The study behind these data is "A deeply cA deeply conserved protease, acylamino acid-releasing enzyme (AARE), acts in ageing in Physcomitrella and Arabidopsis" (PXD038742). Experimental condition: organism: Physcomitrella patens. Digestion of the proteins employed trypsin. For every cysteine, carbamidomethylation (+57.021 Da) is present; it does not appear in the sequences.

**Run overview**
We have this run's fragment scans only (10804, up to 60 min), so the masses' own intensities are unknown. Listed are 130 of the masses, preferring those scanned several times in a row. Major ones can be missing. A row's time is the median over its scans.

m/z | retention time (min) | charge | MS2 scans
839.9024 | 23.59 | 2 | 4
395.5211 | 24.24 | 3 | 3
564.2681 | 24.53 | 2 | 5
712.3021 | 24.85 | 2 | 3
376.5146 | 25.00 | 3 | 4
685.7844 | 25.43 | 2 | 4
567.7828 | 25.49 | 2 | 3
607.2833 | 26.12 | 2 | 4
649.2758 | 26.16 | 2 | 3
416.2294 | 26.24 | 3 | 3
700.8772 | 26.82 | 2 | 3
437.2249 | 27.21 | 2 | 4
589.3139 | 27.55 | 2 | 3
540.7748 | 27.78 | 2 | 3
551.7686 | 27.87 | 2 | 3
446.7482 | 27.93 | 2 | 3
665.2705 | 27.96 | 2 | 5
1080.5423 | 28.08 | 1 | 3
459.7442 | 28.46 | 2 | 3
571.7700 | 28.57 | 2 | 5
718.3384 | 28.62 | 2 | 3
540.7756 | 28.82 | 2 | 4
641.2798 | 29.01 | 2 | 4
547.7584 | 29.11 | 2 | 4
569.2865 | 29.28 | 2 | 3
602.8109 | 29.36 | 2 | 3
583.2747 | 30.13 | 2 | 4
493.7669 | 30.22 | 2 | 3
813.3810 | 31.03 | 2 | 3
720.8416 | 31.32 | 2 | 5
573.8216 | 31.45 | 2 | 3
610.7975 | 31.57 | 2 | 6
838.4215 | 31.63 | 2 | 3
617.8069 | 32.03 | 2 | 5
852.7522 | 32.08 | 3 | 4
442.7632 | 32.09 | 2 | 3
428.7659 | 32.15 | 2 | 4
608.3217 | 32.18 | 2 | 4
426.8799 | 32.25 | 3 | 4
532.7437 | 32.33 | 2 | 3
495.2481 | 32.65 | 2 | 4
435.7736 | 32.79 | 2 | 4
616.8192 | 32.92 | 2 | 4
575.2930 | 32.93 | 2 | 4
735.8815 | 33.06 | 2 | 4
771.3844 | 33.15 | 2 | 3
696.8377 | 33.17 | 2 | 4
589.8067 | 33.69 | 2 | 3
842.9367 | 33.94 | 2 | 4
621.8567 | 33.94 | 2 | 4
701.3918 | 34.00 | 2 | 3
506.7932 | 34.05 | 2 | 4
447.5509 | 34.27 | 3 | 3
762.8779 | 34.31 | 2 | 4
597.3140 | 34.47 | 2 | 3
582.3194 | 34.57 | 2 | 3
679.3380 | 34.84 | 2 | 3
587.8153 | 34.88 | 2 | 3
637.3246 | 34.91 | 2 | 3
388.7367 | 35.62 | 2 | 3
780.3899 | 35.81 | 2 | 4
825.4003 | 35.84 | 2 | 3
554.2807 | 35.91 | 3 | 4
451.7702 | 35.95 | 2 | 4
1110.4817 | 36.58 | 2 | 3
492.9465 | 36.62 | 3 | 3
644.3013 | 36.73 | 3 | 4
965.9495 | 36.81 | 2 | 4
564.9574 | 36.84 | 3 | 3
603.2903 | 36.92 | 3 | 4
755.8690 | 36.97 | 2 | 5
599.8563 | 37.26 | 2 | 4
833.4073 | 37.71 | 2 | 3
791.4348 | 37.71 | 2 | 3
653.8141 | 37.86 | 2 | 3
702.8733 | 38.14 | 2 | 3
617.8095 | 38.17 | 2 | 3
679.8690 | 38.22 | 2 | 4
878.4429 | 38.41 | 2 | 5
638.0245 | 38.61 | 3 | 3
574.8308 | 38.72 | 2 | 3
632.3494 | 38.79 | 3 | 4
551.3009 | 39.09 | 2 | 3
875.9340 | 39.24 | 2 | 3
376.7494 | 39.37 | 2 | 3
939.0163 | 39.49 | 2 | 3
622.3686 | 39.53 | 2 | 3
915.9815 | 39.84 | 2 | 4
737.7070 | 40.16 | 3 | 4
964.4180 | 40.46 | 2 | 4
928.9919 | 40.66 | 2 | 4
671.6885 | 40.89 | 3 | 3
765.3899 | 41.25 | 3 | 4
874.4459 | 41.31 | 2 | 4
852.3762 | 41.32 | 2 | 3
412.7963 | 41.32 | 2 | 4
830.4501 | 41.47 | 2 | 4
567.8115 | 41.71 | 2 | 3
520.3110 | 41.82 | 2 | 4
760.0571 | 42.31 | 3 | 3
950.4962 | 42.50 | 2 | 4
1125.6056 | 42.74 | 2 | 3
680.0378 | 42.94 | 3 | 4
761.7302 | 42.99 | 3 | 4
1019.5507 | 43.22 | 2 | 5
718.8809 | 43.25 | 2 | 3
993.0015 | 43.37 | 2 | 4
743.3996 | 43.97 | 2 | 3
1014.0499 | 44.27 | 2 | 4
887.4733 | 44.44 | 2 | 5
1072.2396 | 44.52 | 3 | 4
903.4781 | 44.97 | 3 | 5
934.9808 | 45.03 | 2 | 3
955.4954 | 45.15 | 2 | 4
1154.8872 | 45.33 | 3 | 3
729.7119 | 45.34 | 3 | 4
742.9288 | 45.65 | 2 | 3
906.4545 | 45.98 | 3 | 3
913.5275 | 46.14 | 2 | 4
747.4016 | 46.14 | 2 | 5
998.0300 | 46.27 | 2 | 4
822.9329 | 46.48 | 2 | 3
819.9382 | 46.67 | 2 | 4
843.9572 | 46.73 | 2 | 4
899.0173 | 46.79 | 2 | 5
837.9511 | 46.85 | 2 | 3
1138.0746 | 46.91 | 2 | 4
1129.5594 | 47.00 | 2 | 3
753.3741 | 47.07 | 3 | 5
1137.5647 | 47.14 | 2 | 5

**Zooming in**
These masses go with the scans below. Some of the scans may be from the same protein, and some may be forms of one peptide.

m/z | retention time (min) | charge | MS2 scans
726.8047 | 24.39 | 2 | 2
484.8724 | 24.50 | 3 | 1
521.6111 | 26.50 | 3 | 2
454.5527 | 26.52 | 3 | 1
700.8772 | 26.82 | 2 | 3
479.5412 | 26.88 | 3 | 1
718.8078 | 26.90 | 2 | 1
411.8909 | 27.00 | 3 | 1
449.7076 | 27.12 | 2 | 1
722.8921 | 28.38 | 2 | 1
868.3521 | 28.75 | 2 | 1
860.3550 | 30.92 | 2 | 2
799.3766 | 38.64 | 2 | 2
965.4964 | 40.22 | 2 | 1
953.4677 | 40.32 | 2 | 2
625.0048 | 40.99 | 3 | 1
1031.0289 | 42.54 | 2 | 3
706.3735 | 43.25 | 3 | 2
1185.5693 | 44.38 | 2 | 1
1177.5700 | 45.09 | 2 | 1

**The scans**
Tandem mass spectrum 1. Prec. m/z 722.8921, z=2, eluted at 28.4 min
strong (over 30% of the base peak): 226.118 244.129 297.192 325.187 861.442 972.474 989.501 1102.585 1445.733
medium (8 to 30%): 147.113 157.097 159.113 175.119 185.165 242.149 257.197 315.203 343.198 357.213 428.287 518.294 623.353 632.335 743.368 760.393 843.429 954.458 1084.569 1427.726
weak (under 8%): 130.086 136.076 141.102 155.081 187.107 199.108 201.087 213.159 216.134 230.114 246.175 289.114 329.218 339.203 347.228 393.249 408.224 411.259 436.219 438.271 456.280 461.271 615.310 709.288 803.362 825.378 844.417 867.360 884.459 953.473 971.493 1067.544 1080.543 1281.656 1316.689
Interpretation: VGSVIQTQNGNTVK
ID confidence: very strong
From: Coatomer subunit delta (LOC112273476, A0A2K1IVG4, Physcomitrium patens)
Assignments: y1-NH3 130.086 | y1 147.113 | b2 157.097 | SV-CO internal 159.113 | VI-CO internal 185.165 | SV internal 187.107 | VI internal 213.159 | a3 216.134 | b3-H2O 226.118 | QT internal 230.114 | IQ internal 242.149 | b3 244.129 | a4 315.203 | b4-H2O 325.187 | y3-H2O 329.218 | b4 343.198 | y3 347.228 | GSVI internal 357.213 | a5 428.287 | b5-H2O 438.271 | b5 456.280 | y4 461.271 | y5 518.294 | y6-NH3 615.310 | y6 632.335 | y7-NH3 743.368 | y7 760.393 | y8-H2O 843.429 | y8-NH3 844.417 | y8 861.442 | y9-H2O 971.493 | y9-NH3 972.474 | y9 989.501 | b11-H2O 1080.543 | y10-H2O 1084.569 | y10 1102.585

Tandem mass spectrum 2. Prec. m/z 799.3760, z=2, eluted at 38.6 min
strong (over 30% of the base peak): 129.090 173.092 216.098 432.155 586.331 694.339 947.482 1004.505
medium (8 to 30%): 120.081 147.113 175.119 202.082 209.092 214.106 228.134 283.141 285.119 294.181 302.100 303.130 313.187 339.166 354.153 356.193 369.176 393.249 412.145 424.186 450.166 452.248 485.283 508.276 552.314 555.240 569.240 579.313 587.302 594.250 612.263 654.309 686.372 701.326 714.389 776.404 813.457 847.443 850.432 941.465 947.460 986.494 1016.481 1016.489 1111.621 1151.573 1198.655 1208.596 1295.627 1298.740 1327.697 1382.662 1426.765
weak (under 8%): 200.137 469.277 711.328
Interpretation: TNSSGFGPGVDADVFK
ID confidence: very strong
From: a variant or close relative of Coatomer subunit delta (LOC112273476, A0A2K1IVG4, Physcomitrium patens)
Assignments: immonium F 120.081 | y1 147.113 | NS internal 202.082 | b2 216.098 | b3-H2O 285.119 | y2 294.181 | DAD internal 302.100 | b3 303.130 | PGVD internal 369.176 | y3 393.249 | y4 508.276 | PGVDAD internal 555.240 | y5 579.313 | b6 594.250 | y6 694.339 | y8 850.432 | y9 947.482 | y10-H2O 986.494 | y10 1004.505 | y11 1151.573 | y12 1208.596 | y13 1295.627 | y14 1382.662

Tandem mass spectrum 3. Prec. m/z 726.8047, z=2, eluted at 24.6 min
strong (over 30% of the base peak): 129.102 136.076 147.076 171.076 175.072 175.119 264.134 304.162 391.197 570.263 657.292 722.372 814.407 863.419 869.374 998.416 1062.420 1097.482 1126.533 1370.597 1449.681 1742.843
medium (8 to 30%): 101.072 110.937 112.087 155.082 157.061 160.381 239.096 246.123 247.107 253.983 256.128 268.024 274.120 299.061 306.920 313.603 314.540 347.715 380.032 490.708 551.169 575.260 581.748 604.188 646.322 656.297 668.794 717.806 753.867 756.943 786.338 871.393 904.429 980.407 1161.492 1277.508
Interpretation: QYVEM[Oxidation]ESHEER
ID confidence: very strong
From: Coatomer subunit delta (LOC112273476, A0A2K1IVG4, Physcomitrium patens)
Assignments: a1 101.072 | immonium R-NH3 112.087 | immonium Y 136.076 | y1 175.119 | a2 264.134 | b2-H2O 274.120 | y2 304.162 | b3 391.197 | y4 570.263 | y5 657.292 | precursor-H2O²⁺ 717.806 | y6 786.338 | y7-CH4SO 869.374 | y8-CH4SO 998.416 | y8 1062.420 | y9-CH4SO 1097.482 | y9 1161.492

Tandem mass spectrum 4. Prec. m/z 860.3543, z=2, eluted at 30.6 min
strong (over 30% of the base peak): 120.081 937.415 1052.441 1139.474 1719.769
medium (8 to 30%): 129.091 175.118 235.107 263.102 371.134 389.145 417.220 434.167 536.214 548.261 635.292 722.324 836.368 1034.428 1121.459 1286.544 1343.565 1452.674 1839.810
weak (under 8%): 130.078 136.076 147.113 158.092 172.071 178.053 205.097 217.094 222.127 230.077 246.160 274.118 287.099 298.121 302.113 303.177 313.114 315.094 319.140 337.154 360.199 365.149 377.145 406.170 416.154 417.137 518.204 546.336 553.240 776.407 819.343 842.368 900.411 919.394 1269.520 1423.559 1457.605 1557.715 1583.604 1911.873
Interpretation: FDNGFSDTNSSMGGGAR
ID confidence: very strong
From: Coatomer subunit delta (LOC112273476, A0A2K1IVG4, Physcomitrium patens)
Assignments: immonium F 120.081 | y1-NH3 158.092 | NG internal 172.071 | y1 175.118 | GF internal 205.097 | DN internal 230.077 | a2 235.107 | b2 263.102 | DNG internal 287.099 | y3 303.177 | NGF internal 319.140 | y4 360.199 | b3 377.145 | a4 406.170 | b4-H2O 416.154 | b4-NH3 417.137 | y5 417.220 | b4 434.167 | y6 548.261 | y7 635.292 | y8 722.324 | y9-NH3 819.343 | y9 836.368 | y10 937.415 | y11-H2O 1034.428 | y11 1052.441 | y12-H2O 1121.459 | y12 1139.474 | y13-NH3 1269.520 | y13 1286.544 | y14 1343.565 | y15 1457.605

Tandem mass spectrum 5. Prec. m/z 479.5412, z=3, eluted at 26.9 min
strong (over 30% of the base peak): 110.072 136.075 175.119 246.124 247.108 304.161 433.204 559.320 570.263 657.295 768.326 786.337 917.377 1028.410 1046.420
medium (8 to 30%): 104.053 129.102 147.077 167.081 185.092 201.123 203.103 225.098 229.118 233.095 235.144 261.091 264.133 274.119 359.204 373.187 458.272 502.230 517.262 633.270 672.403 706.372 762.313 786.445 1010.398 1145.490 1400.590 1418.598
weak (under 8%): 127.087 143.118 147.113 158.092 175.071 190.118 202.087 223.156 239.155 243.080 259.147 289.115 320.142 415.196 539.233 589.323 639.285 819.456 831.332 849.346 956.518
Relative to scan 3, the neutral mass is about 15.99 Da lighter. Shared peaks include scan 3's y1, y2, y4, y5 and y6. Moved by the same mass: that scan's y8 to 1046.420, y9 to 1145.490.
Interpretation: QYVEMESHEER
ID confidence: very strong
From: Coatomer subunit delta (LOC112273476, A0A2K1IVG4, Physcomitrium patens)
Assignments: immonium M 104.053 | immonium H 110.072 | immonium Y 136.075 | y1-NH3 158.092 | y1 175.119 | VE-CO internal 201.123 | SH internal 225.098 | VE internal 229.118 | EM-CO internal 233.095 | EM-H2O internal 243.080 | EM internal 261.091 | a2 264.133 | b2-H2O 274.119 | y2 304.161 | y5-H2O²⁺ 320.142 | b3-H2O 373.187 | y3-H2O 415.196 | y3 433.204 | b4-H2O 502.230 | y4 570.263 | b5-H2O 633.270 | y5-H2O 639.285 | y5 657.295 | b6-H2O 762.313 | y6-H2O 768.326 | y6 786.337 | b7-H2O 849.346 | y7 917.377 | y8-H2O 1028.410 | y8 1046.420 | y9 1145.490

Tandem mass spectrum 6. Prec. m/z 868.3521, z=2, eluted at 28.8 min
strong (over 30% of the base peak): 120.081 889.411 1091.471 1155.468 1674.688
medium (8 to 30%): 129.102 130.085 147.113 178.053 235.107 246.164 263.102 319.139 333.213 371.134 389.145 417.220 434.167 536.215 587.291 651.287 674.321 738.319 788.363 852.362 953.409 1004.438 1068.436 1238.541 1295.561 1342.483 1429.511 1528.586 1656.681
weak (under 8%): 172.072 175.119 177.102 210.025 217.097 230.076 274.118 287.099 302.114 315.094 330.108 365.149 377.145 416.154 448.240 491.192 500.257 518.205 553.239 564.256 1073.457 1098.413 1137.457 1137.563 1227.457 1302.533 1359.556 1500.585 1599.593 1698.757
Compared with scan 4, this peptide measures about 16.00 Da heavier. Recurring here: that scan's b2, b3, b4, y1 and y5. Moved by the same mass: scan 4's y6 to 564.256, y7 to 651.287, y8 to 738.319, y9 to 852.362, y10 to 953.409.
Interpretation: FDNGFSDTNSSM[Oxidation]GGGAR
ID confidence: very strong
From: Coatomer subunit delta (LOC112273476, A0A2K1IVG4, Physcomitrium patens)
Assignments: immonium F 120.081 | GGG internal 172.072 | y1 175.119 | a2 235.107 | b2 263.102 | DNG internal 287.099 | NGF internal 319.139 | b3 377.145 | b4-H2O 416.154 | y5 417.220 | b4 434.167 | y6-CH4SO 500.257 | y6 564.256 | y7-CH4SO 587.291 | y7 651.287 | y8-CH4SO 674.321 | y8 738.319 | y9-CH4SO 788.363 | y9 852.362 | y10-CH4SO 889.411 | y10 953.409 | y11-CH4SO 1004.438 | y11 1068.436 | y12-CH4SO 1091.471 | y12-H2O 1137.457 | y12 1155.468 | y13-CH4SO 1238.541 | y14-CH4SO 1295.561 | y13 1302.533 | y14 1359.556

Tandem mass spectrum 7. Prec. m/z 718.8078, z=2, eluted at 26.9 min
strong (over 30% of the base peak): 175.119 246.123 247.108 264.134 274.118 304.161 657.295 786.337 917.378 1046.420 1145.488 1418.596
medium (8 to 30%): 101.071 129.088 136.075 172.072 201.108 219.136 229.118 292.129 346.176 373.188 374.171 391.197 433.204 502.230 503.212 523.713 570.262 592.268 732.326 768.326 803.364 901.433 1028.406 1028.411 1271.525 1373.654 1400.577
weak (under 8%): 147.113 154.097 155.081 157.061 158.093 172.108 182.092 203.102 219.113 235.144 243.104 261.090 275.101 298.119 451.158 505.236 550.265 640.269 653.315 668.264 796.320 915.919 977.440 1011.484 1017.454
Same neutral mass as scan 5, at another charge and at about the same time. Recurring here: that scan's y2, y3, y4, y5, y6, y7, y8 and y9.
Interpretation: QYVEMESHEER
ID confidence: very strong
From: Coatomer subunit delta (LOC112273476, A0A2K1IVG4, Physcomitrium patens)
Assignments: a1 101.071 | immonium Y 136.075 | y1-NH3 158.093 | y1 175.119 | VE internal 229.118 | EM internal 261.090 | a2 264.134 | b2-H2O 274.118 | b2-NH3 275.101 | b2 292.129 | y2 304.161 | b3-H2O 373.188 | b3-NH3 374.171 | b3 391.197 | y3 433.204 | b4-H2O 502.230 | b4-NH3 503.212 | y8²⁺ 523.713 | y4 570.262 | y5-NH3 640.269 | y5 657.295 | y6-H2O 768.326 | y6 786.337 | y7 917.378 | y8-H2O 1028.411 | y8 1046.420 | y9 1145.488

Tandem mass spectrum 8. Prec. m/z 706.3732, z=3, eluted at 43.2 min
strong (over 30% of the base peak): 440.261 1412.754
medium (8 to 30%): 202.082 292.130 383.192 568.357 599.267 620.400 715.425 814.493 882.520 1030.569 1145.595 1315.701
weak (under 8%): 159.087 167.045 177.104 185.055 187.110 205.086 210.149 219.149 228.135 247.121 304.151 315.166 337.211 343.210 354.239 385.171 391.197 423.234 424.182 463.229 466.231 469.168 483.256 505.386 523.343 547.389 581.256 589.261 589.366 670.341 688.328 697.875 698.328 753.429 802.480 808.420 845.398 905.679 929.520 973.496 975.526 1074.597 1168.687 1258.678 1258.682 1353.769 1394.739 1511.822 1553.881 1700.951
Interpretation: SNLSGFVPGLDTDVFKPPAR
ID confidence: very strong
From: Coatomer subunit delta (LOC112273476, A0A2K1IVG4, Physcomitrium patens)
Assignments: b2-NH3 185.055 | b2 202.082 | NL internal 228.135 | SGF internal 292.130 | b3 315.166 | y3 343.210 | PGLD internal 383.192 | b4-NH3 385.171 | SGFV internal 391.197 | y4-NH3 423.234 | y4 440.261 | y5 568.357 | b6-NH3 589.261 | PGLDTD internal 599.267 | b7-NH3 688.328 | y13-H2O²⁺ 697.875 | y6 715.425 | y7 814.493 | y8 929.520 | y9 1030.569 | y10 1145.595 | y11 1258.678 | y12 1315.701 | y13-H2O 1394.739 | y13 1412.754 | y14 1511.822

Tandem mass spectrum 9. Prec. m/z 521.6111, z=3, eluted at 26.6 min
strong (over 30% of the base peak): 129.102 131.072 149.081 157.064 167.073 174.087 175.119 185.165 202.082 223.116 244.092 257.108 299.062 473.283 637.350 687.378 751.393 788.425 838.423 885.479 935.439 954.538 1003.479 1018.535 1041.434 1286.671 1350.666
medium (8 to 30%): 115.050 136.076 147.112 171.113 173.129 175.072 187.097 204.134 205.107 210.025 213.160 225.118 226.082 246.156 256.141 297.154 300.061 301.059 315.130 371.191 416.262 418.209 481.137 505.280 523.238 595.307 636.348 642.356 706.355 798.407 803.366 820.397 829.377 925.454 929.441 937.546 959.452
Interpretation: VISSSAPSKGGM[Oxidation]QLGK
ID confidence: strong
From: Coatomer subunit delta (LOC112273476, A0A2K1IVG4, Physcomitrium patens)
Assignments: y1-H2O 129.102 | y1 147.112 | a2 185.165 | y2 204.134 | b2 213.160 | y7-CH4SO 642.356 | y7 706.355 | y10-CH4SO 954.538 | y10 1018.535 | y14-CH4SO 1286.671 | y14 1350.666

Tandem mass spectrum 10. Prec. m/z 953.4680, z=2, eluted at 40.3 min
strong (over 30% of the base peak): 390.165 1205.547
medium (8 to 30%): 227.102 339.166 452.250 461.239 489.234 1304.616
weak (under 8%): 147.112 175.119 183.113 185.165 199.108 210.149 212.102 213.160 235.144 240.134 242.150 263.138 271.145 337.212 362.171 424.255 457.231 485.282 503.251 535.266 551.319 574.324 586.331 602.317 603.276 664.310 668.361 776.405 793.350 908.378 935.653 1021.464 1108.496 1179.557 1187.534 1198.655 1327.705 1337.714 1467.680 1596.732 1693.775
Interpretation: LVPEYVPSLDEESICR
ID confidence: very strong
From: Coatomer subunit delta (LOC112273476, A0A2K1IVG4, Physcomitrium patens)
Assignments: y1 175.119 | a2 185.165 | PE-CO internal 199.108 | b2 213.160 | PE internal 227.102 | YV-CO internal 235.144 | YV internal 263.138 | PEY internal 390.165 | VPEY internal 489.234 | y4 535.266 | a5 574.324 | b5 602.317 | y10²⁺ 603.276 | y5 664.310 | y6 793.350 | y7 908.378 | y8 1021.464 | y9 1108.496 | y10-H2O 1187.534 | y10 1205.547 | y11 1304.616 | y12 1467.680 | y13 1596.732 | y14 1693.775

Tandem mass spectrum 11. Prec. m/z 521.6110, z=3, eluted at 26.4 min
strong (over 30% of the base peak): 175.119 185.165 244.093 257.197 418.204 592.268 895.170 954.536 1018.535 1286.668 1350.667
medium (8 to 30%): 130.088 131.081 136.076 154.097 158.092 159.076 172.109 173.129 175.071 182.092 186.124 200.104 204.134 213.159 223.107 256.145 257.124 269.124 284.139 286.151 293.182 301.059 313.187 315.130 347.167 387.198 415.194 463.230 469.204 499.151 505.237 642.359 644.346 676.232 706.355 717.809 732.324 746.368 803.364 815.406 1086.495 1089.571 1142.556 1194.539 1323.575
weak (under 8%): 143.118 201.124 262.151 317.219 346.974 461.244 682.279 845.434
The same precursor as scan 9 and at about the same time. The peaks in common include scan 9's b2, y2, y7, y10 and y14.
Interpretation: VISSSAPSKGGM[Oxidation]QLGK
ID confidence: strong
From: Coatomer subunit delta (LOC112273476, A0A2K1IVG4, Physcomitrium patens)
Assignments: y1-NH3 130.088 | a2 185.165 | y2-H2O 186.124 | y2 204.134 | b2 213.159 | PSK internal 313.187 | y3 317.219 | y9²⁺ 461.244 | y7-CH4SO 642.359 | y7 706.355 | y10-CH4SO 954.536 | y10 1018.535 | y11 1089.571 | y14-CH4SO 1286.668 | y14 1350.667

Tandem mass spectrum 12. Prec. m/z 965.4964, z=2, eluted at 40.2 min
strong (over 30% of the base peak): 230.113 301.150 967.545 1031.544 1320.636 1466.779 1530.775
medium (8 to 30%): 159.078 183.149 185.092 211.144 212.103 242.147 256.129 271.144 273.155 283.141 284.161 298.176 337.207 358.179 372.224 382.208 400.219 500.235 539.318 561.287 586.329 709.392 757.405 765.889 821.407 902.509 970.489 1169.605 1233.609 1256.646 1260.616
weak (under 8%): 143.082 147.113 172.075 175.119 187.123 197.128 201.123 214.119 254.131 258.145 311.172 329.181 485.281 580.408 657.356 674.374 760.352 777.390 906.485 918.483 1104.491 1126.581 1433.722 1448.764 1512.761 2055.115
Interpretation: SAAAVPISSDPIM[Oxidation]IGVEEK
ID confidence: very strong
From: Coatomer subunit delta (LOC112273476, A0A2K1IVG4, Physcomitrium patens)
Assignments: AA internal 143.082 | y1 147.113 | b2 159.078 | PI-CO internal 183.149 | VP internal 197.128 | IS internal 201.123 | PI internal 211.144 | b3-H2O 212.103 | AAA internal 214.119 | b3 230.113 | y2-H2O 258.145 | a4 273.155 | b4-H2O 283.141 | PIS internal 298.176 | b4 301.150 | PIM[Oxidation] internal 358.179 | a5 372.224 | b5-H2O 382.208 | b5 400.219 | PISSD internal 500.235 | y5 561.287 | y6 674.374 | y7-CH4SO 757.405 | y14²⁺ 765.889 | y7 821.407 | y9-CH4SO 967.545 | y9 1031.544 | y11-CH4SO 1169.605 | y11 1233.609 | y12 1320.636 | y13 1433.722 | y14-CH4SO 1466.779 | y14-H2O 1512.761 | y14 1530.775

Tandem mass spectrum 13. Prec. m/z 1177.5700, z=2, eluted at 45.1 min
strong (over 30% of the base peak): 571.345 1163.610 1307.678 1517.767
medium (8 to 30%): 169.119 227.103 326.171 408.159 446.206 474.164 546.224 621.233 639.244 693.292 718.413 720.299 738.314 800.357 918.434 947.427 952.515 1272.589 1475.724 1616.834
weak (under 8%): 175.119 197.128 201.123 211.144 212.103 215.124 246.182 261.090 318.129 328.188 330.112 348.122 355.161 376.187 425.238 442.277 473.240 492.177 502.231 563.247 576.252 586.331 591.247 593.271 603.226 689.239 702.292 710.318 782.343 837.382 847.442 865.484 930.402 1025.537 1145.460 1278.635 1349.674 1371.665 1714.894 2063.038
Interpretation: SGSMEFVVPAADPNSFFPIDVK
ID confidence: very strong
From: Coatomer subunit delta (LOC112273476, A0A2K1IVG4, Physcomitrium patens)
Assignments: VP internal 197.128 | PI internal 211.144 | PN internal 212.103 | y2 246.182 | ME internal 261.090 | PID internal 326.171 | IDV internal 328.188 | SME-H2O internal 330.112 | SME internal 348.122 | PAAD internal 355.161 | EFV internal 376.187 | MEF internal 408.159 | PIDV internal 425.238 | PNSF internal 446.206 | FPID internal 473.240 | b5-H2O 474.164 | b5 492.177 | y5 571.345 | PNSFF internal 593.271 | b6-H2O 621.233 | b6 639.244 | a7 710.318 | y6 718.413 | b7-H2O 720.299 | b7 738.314 | b8 837.382 | y7 865.484 | y8 952.515 | y10 1163.610 | y11 1278.635 | y12 1349.674 | y14 1517.767 | y15 1616.834

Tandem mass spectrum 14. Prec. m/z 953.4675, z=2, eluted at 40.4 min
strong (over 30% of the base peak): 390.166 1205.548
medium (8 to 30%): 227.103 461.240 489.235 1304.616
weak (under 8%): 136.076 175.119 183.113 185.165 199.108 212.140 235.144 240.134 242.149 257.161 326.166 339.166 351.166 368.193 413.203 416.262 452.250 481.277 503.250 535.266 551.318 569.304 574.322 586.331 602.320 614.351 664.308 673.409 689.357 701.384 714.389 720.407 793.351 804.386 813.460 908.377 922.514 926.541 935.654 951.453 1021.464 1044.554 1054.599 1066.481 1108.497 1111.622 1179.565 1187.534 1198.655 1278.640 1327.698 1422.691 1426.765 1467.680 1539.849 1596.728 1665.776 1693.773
Same precursor as scan 10 and at about the same time. Shared peaks include scan 10's y7, y8, y9, y10, y11, y12, y13 and y14.
Interpretation: LVPEYVPSLDEESICR
ID confidence: very strong
From: Coatomer subunit delta (LOC112273476, A0A2K1IVG4, Physcomitrium patens)
Assignments: immonium Y 136.076 | y1 175.119 | a2 185.165 | PE-CO internal 199.108 | PE internal 227.103 | PEY internal 390.166 | PSLD internal 413.203 | VPEY internal 489.235 | y4 535.266 | a5 574.322 | b5 602.320 | y5 664.308 | b6 701.384 | y6 793.351 | y7 908.377 | y8 1021.464 | y9 1108.497 | y10-H2O 1187.534 | y10 1205.548 | y11 1304.616 | y12 1467.680 | y13 1596.728 | y14 1693.773

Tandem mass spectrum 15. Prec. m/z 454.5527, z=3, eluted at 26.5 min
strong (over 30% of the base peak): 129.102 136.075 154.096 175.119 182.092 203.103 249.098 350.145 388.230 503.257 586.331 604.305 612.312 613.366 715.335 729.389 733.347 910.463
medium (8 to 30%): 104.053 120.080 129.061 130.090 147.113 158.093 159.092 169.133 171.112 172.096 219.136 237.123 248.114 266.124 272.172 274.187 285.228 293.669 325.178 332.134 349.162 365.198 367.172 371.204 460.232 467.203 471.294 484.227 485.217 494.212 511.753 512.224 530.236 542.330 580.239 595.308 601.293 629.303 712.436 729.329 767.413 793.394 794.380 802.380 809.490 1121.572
Interpretation: QHTYVETDNVR
ID confidence: very strong
From: Coatomer subunit delta (LOC112273476, A0A2K1IVG4, Physcomitrium patens)
Assignments: immonium Y 136.075 | y1-NH3 158.093 | y1 175.119 | b2-H2O 248.114 | b2-NH3 249.098 | b2 266.124 | y2 274.187 | b3-H2O 349.162 | b3-NH3 350.145 | b3 367.172 | y3-NH3 371.204 | y3 388.230 | y4 503.257 | b4-H2O 512.224 | b4 530.236 | y5 604.305 | b5 629.303 | y6-H2O 715.335 | y6 733.347

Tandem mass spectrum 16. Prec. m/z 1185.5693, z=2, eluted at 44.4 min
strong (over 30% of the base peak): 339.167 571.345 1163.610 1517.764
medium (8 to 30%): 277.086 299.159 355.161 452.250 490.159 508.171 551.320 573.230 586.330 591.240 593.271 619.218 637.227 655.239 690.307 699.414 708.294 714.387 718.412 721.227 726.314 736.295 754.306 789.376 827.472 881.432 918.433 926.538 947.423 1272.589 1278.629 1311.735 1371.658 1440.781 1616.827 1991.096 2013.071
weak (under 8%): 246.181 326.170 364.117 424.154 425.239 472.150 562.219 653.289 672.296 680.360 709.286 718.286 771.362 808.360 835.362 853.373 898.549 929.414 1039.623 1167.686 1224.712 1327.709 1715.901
Relative to scan 13, the neutral mass is about 16.00 Da heavier. Shared peaks include that scan's y2, y5, y6, y10, y11, y14 and y15. Moved by the same mass: that scan's b5 to 508.171, b6 to 655.239, b7 to 754.306, b8 to 853.373.
Interpretation: SGSM[Oxidation]EFVVPAADPNSFFPIDVK
ID confidence: strong
From: Coatomer subunit delta (LOC112273476, A0A2K1IVG4, Physcomitrium patens)
Assignments: y2 246.181 | M[Oxidation]E internal 277.086 | PID internal 326.170 | PAAD internal 355.161 | SM[Oxidation]E internal 364.117 | M[Oxidation]EF internal 424.154 | PIDV internal 425.239 | b5-H2O 490.159 | b5 508.171 | y5 571.345 | b6-CH4SO 591.240 | PNSFF internal 593.271 | b6-H2O 637.227 | b6 655.239 | b7-CH4SO 690.307 | y6 718.412 | a7 726.314 | b7-H2O 736.295 | b7 754.306 | b8-CH4SO 789.376 | b8-H2O 835.362 | b8 853.373 | y10 1163.610 | y11 1278.629 | y14 1517.764 | y15 1616.827 | y16 1715.901

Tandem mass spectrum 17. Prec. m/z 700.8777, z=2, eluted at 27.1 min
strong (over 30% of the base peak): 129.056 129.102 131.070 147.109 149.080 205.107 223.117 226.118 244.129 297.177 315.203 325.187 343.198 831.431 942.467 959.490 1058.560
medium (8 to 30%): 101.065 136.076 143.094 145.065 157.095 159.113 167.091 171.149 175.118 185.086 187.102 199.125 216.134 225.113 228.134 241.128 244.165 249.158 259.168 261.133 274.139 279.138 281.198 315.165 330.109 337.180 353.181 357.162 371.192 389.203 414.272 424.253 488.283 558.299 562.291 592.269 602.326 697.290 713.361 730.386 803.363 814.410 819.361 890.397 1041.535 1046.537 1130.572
Interpretation: VGSVVQTQNGNAVK
ID confidence: very strong
From: a variant or close relative of Coatomer subunit delta (LOC112273476, A0A2K1IVG4, Physcomitrium patens)
Assignments: a2 129.102 | b2 157.095 | a3 216.134 | b3-H2O 226.118 | b3 244.129 | a4 315.203 | b4-H2O 325.187 | b4 343.198 | b5-H2O 424.253 | y5 488.283 | y6 602.326 | y7-NH3 713.361 | y7 730.386 | y8-NH3 814.410 | y8 831.431 | y9-NH3 942.467 | y9 959.490 | y10-NH3 1041.535 | y10 1058.560

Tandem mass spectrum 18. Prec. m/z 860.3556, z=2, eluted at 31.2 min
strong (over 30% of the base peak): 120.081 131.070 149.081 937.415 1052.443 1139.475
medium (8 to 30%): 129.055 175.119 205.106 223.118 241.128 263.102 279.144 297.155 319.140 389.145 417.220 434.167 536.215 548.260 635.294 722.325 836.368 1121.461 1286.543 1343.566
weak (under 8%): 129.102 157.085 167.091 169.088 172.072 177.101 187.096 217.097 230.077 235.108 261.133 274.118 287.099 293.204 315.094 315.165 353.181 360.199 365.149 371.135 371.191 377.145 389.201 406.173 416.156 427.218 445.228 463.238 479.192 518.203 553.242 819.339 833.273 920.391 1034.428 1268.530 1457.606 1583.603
The same precursor as scan 4. Recurring here: that scan's y8, y9, y10, y11, y12, y13, y14 and y15.
Interpretation: FDNGFSDTNSSMGGGAR
ID confidence: very strong
From: Coatomer subunit delta (LOC112273476, A0A2K1IVG4, Physcomitrium patens)
Assignments: immonium F 120.081 | NG internal 172.072 | y1 175.119 | DN internal 230.077 | a2 235.108 | b2 263.102 | DNG internal 287.099 | NGF internal 319.140 | y4 360.199 | b3 377.145 | a4 406.173 | b4-H2O 416.156 | y5 417.220 | b4 434.167 | y6 548.260 | y7 635.294 | y8 722.325 | y9-NH3 819.339 | y9 836.368 | y10-NH3 920.391 | y10 937.415 | y11-H2O 1034.428 | y11 1052.443 | y12-H2O 1121.461 | y12 1139.475 | y13-H2O 1268.530 | y13 1286.543 | y14 1343.566 | y15 1457.606

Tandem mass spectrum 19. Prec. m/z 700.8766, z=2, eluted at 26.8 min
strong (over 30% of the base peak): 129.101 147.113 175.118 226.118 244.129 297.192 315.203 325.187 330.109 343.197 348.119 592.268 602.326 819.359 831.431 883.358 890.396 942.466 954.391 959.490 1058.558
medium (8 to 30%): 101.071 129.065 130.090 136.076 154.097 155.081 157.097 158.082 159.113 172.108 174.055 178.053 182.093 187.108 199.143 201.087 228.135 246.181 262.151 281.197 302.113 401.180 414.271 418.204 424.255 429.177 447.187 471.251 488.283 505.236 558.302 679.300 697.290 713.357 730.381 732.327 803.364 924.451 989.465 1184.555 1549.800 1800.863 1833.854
Same precursor as scan 17 and at about the same time. The peaks in common include that scan's b3, b4, y5, y6, y7, y8, y9 and y10.
Interpretation: VGSVVQTQNGNAVK
ID confidence: very strong
From: a variant or close relative of Coatomer subunit delta (LOC112273476, A0A2K1IVG4, Physcomitrium patens)
Assignments: immonium Q 101.071 | a2 129.101 | y1 147.113 | b2 157.097 | SV-CO internal 159.113 | SV internal 187.108 | VV internal 199.143 | b3-H2O 226.118 | VQ internal 228.135 | b3 244.129 | y2 246.181 | a4 315.203 | b4-H2O 325.187 | b4 343.197 | TQNG internal 401.180 | b5-H2O 424.255 | y5-NH3 471.251 | y5 488.283 | y6 602.326 | y7-NH3 713.357 | y7 730.381 | y8 831.431 | y9-NH3 942.466 | y9 959.490 | y10 1058.558

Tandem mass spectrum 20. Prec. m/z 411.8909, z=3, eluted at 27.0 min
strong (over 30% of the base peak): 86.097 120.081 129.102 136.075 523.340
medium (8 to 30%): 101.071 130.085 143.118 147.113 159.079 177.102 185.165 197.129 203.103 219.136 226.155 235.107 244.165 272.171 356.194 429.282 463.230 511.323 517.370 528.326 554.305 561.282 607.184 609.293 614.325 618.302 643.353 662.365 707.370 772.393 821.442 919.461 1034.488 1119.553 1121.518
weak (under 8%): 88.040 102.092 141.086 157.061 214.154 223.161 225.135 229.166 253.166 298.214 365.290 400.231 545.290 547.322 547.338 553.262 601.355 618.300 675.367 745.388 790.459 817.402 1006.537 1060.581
Interpretation: INDTKDLMKR
ID confidence: weak
From: Coatomer subunit delta (LOC112273476, A0A2K1IVG4, Physcomitrium patens), if the peptide is right
Assignments: immonium L/I 86.097 | immonium D 88.040 | y4 547.338 | y5 662.365 | y6 790.459 | y8 1006.537
Probable co-eluting peptide: LSDFEDRQPK, charge 3, m/z 412.21; its peaks: y1 147.113 | y2 244.165 | y4 528.326 | y5 643.353 | y6 772.393 | y7 919.461 | y8 1034.488 | y9 1121.518

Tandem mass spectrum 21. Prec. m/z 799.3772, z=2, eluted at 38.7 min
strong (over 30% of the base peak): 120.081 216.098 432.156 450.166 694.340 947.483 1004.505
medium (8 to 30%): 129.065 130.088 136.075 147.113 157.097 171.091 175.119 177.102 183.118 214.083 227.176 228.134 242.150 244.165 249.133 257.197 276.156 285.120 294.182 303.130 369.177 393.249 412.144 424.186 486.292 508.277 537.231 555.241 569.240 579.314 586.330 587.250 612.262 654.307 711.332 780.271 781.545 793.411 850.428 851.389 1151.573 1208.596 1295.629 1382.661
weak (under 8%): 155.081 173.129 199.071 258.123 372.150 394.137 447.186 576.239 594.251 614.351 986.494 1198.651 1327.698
Same precursor as scan 2 and at about the same time. The peaks in common include scan 2's y6, y8, y9, y10, y11, y12, y13 and y14.
Interpretation: TNSSGFGPGVDADVFK
ID confidence: very strong
From: a variant or close relative of Coatomer subunit delta (LOC112273476, A0A2K1IVG4, Physcomitrium patens)
Assignments: immonium F 120.081 | y1-NH3 130.088 | y1 147.113 | GP internal 155.081 | GV internal 157.097 | b2-NH3 199.071 | b2 216.098 | b3-H2O 285.120 | y2 294.182 | b3 303.130 | PGVD internal 369.177 | b4-H2O 372.150 | y3 393.249 | b5 447.186 | y4 508.277 | PGVDAD internal 555.241 | b6-H2O 576.239 | y5 579.314 | b6 594.251 | y6 694.340 | y7 793.411 | y8 850.428 | y9 947.483 | y10-H2O 986.494 | y10 1004.505 | y11 1151.573 | y12 1208.596 | y13 1295.629 | y14 1382.661

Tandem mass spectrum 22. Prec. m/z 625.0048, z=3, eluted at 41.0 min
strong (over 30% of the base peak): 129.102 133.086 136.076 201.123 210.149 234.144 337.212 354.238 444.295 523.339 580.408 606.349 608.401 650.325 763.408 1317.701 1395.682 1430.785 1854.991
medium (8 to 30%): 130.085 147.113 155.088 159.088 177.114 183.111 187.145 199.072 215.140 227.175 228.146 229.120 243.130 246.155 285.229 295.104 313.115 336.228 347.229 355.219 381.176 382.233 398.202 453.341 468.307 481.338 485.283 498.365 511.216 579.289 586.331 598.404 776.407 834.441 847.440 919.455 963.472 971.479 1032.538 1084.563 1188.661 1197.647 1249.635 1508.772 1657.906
Interpretation: QSNILEDRDTLQLLSK
ID confidence: strong
From: Coatomer subunit delta (LOC112273476, A0A2K1IVG4, Physcomitrium patens)
Assignments: y1-H2O 129.102 | y1-NH3 130.085 | y1 147.113 | b2-NH3 199.072 | y2 234.144 | b3-NH3 313.115 | y3 347.229 | y10 1188.661 | y11 1317.701 | b12-H2O 1395.682 | y12 1430.785 | b13-H2O 1508.772 | y14 1657.906

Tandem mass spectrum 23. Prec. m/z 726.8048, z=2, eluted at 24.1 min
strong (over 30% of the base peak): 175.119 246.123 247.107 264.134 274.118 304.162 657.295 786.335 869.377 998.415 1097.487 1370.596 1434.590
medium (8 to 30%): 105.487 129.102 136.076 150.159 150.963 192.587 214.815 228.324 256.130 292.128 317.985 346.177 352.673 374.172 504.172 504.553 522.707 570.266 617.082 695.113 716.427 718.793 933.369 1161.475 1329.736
Same precursor as scan 3 and at about the same time. Recurring here: that scan's y1, y2, y4, y5, y6 and y9.
Interpretation: QYVEM[Oxidation]ESHEER
ID confidence: very strong
From: Coatomer subunit delta (LOC112273476, A0A2K1IVG4, Physcomitrium patens)
Assignments: immonium Y 136.076 | y1 175.119 | a2 264.134 | b2-H2O 274.118 | b2 292.128 | y2 304.162 | b3-NH3 374.172 | y8-H2O²⁺ 522.707 | y4 570.266 | y5 657.295 | y6 786.335 | y7-CH4SO 869.377 | y7 933.369 | y8-CH4SO 998.415 | y9-CH4SO 1097.487 | y9 1161.475

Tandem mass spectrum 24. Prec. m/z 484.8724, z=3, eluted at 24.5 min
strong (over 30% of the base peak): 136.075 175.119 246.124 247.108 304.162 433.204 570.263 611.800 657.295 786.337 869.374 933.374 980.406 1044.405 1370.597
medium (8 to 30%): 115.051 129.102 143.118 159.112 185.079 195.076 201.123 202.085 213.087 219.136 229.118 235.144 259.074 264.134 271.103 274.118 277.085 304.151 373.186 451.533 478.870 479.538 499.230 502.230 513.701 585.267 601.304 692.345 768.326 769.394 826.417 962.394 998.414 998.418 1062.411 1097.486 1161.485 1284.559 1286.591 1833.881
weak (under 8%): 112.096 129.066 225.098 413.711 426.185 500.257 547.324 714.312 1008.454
Same neutral mass as scan 23, in a different charge state and at about the same time. The peaks in common include that scan's y1, y2, y4, y5, y6, y7 and y9.
Interpretation: QYVEM[Oxidation]ESHEER
ID confidence: very strong
From: Coatomer subunit delta (LOC112273476, A0A2K1IVG4, Physcomitrium patens)
Assignments: immonium Y 136.075 | y1 175.119 | VE-CO internal 201.123 | SH internal 225.098 | VE internal 229.118 | EM[Oxidation]-H2O internal 259.074 | a2 264.134 | b2-H2O 274.118 | EM[Oxidation] internal 277.085 | y2 304.162 | b3-H2O 373.186 | y3 433.204 | precursor-H2O³⁺ 478.870 | b4-H2O 502.230 | y4 570.263 | y5 657.295 | y6-H2O 768.326 | y6 786.337 | y7-CH4SO 869.374 | y7 933.374 | y8-CH4SO 998.418 | y8-H2O 1044.405 | y8 1062.411 | y9-CH4SO 1097.486 | y9 1161.485

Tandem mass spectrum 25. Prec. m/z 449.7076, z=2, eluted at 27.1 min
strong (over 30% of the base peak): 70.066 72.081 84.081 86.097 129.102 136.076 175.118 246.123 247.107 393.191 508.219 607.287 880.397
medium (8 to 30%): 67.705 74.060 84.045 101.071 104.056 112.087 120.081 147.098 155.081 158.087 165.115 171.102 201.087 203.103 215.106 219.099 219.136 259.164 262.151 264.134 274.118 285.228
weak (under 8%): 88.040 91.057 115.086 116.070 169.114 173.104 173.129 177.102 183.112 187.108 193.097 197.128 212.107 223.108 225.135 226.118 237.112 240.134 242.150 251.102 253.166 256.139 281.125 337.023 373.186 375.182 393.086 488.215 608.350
Interpretation: QYVDMSR
ID confidence: very strong
From: Coatomer subunit delta (LOC112273476, A0A2K1IVG4, Physcomitrium patens)
Assignments: immonium V 72.081 | immonium Q-NH3 84.045 | immonium D 88.040 | a1 101.071 | immonium R-NH3 112.087 | immonium Y 136.076 | y1 175.118 | y2 262.151 | a2 264.134 | b2-H2O 274.118 | b3-H2O 373.186 | y3-H2O 375.182 | y3 393.191 | b4-H2O 488.215 | y4 508.219 | y5 607.287

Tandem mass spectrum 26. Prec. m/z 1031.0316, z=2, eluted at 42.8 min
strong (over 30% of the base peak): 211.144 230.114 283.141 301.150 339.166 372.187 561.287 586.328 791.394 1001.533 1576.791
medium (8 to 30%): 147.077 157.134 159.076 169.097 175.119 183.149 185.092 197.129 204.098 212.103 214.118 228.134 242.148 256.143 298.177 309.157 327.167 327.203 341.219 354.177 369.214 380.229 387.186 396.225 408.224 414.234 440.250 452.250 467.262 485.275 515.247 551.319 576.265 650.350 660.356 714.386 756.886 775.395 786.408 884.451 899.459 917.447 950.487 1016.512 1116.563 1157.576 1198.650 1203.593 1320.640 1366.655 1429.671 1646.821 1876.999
Interpretation: SAAAIAPIYSDPIMVGVEEK
ID confidence: very strong
From: a variant or close relative of Coatomer subunit delta (LOC112273476, A0A2K1IVG4, Physcomitrium patens)
Assignments: b2 159.076 | AP internal 169.097 | PI-CO internal 183.149 | PI internal 211.144 | b3-H2O 212.103 | AAA internal 214.118 | b3 230.114 | b4-H2O 283.141 | b4 301.150 | AAAI internal 327.203 | y3-H2O 387.186 | b5-H2O 396.225 | b5 414.234 | b6-H2O 467.262 | b6 485.275 | y5 561.287 | PIYSD internal 576.265 | y6 660.356 | y7 791.394 | y9 1001.533 | y10 1116.563 | b12 1157.576 | y11 1203.593 | y12 1366.655 | y14 1576.791

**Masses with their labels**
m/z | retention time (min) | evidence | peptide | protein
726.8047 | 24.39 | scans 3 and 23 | QYVEM[Oxidation]ESHEER | Coatomer subunit delta (A0A2K1IVG4)
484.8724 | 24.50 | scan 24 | QYVEM[Oxidation]ESHEER | Coatomer subunit delta (A0A2K1IVG4)
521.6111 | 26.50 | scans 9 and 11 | VISSSAPSKGGM[Oxidation]QLGK | Coatomer subunit delta (A0A2K1IVG4)
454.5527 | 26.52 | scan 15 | QHTYVETDNVR | Coatomer subunit delta (A0A2K1IVG4)
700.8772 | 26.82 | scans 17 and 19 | VGSVVQTQNGNAVK | a variant or close relative of Coatomer subunit delta (A0A2K1IVG4)
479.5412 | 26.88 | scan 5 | QYVEMESHEER | Coatomer subunit delta (A0A2K1IVG4)
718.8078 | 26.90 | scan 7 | QYVEMESHEER | Coatomer subunit delta (A0A2K1IVG4)
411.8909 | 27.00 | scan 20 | INDTKDLMKR (only a guess) | Coatomer subunit delta (A0A2K1IVG4), if the peptide is right
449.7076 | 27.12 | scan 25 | QYVDMSR | Coatomer subunit delta (A0A2K1IVG4)
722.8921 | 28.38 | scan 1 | VGSVIQTQNGNTVK | Coatomer subunit delta (A0A2K1IVG4)
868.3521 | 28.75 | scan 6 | FDNGFSDTNSSM[Oxidation]GGGAR | Coatomer subunit delta (A0A2K1IVG4)
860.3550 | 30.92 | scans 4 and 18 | FDNGFSDTNSSMGGGAR | Coatomer subunit delta (A0A2K1IVG4)
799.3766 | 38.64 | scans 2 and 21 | TNSSGFGPGVDADVFK | a variant or close relative of Coatomer subunit delta (A0A2K1IVG4)
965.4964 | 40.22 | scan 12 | SAAAVPISSDPIM[Oxidation]IGVEEK | Coatomer subunit delta (A0A2K1IVG4)
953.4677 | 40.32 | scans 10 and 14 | LVPEYVPSLDEESICR | Coatomer subunit delta (A0A2K1IVG4)
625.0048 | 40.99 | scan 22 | QSNILEDRDTLQLLSK | Coatomer subunit delta (A0A2K1IVG4)
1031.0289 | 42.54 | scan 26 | SAAAIAPIYSDPIMVGVEEK | a variant or close relative of Coatomer subunit delta (A0A2K1IVG4)
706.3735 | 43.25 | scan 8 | SNLSGFVPGLDTDVFKPPAR | Coatomer subunit delta (A0A2K1IVG4)
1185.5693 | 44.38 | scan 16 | SGSM[Oxidation]EFVVPAADPNSFFPIDVK | Coatomer subunit delta (A0A2K1IVG4)
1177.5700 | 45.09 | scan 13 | SGSMEFVVPAADPNSFFPIDVK | Coatomer subunit delta (A0A2K1IVG4)

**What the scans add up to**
- Scans 1, 2, 3, 4, 5, 6, 7, 8, 9, 10, 11, 12, 13, 14, 15, 16, 17, 18, 19, 21, 22, 23, 24, 25 and 26: 14 peptides of Coatomer subunit delta (LOC112273476, A0A2K1IVG4, Physcomitrium patens) or of its close relatives. Scan 20 may belong here too.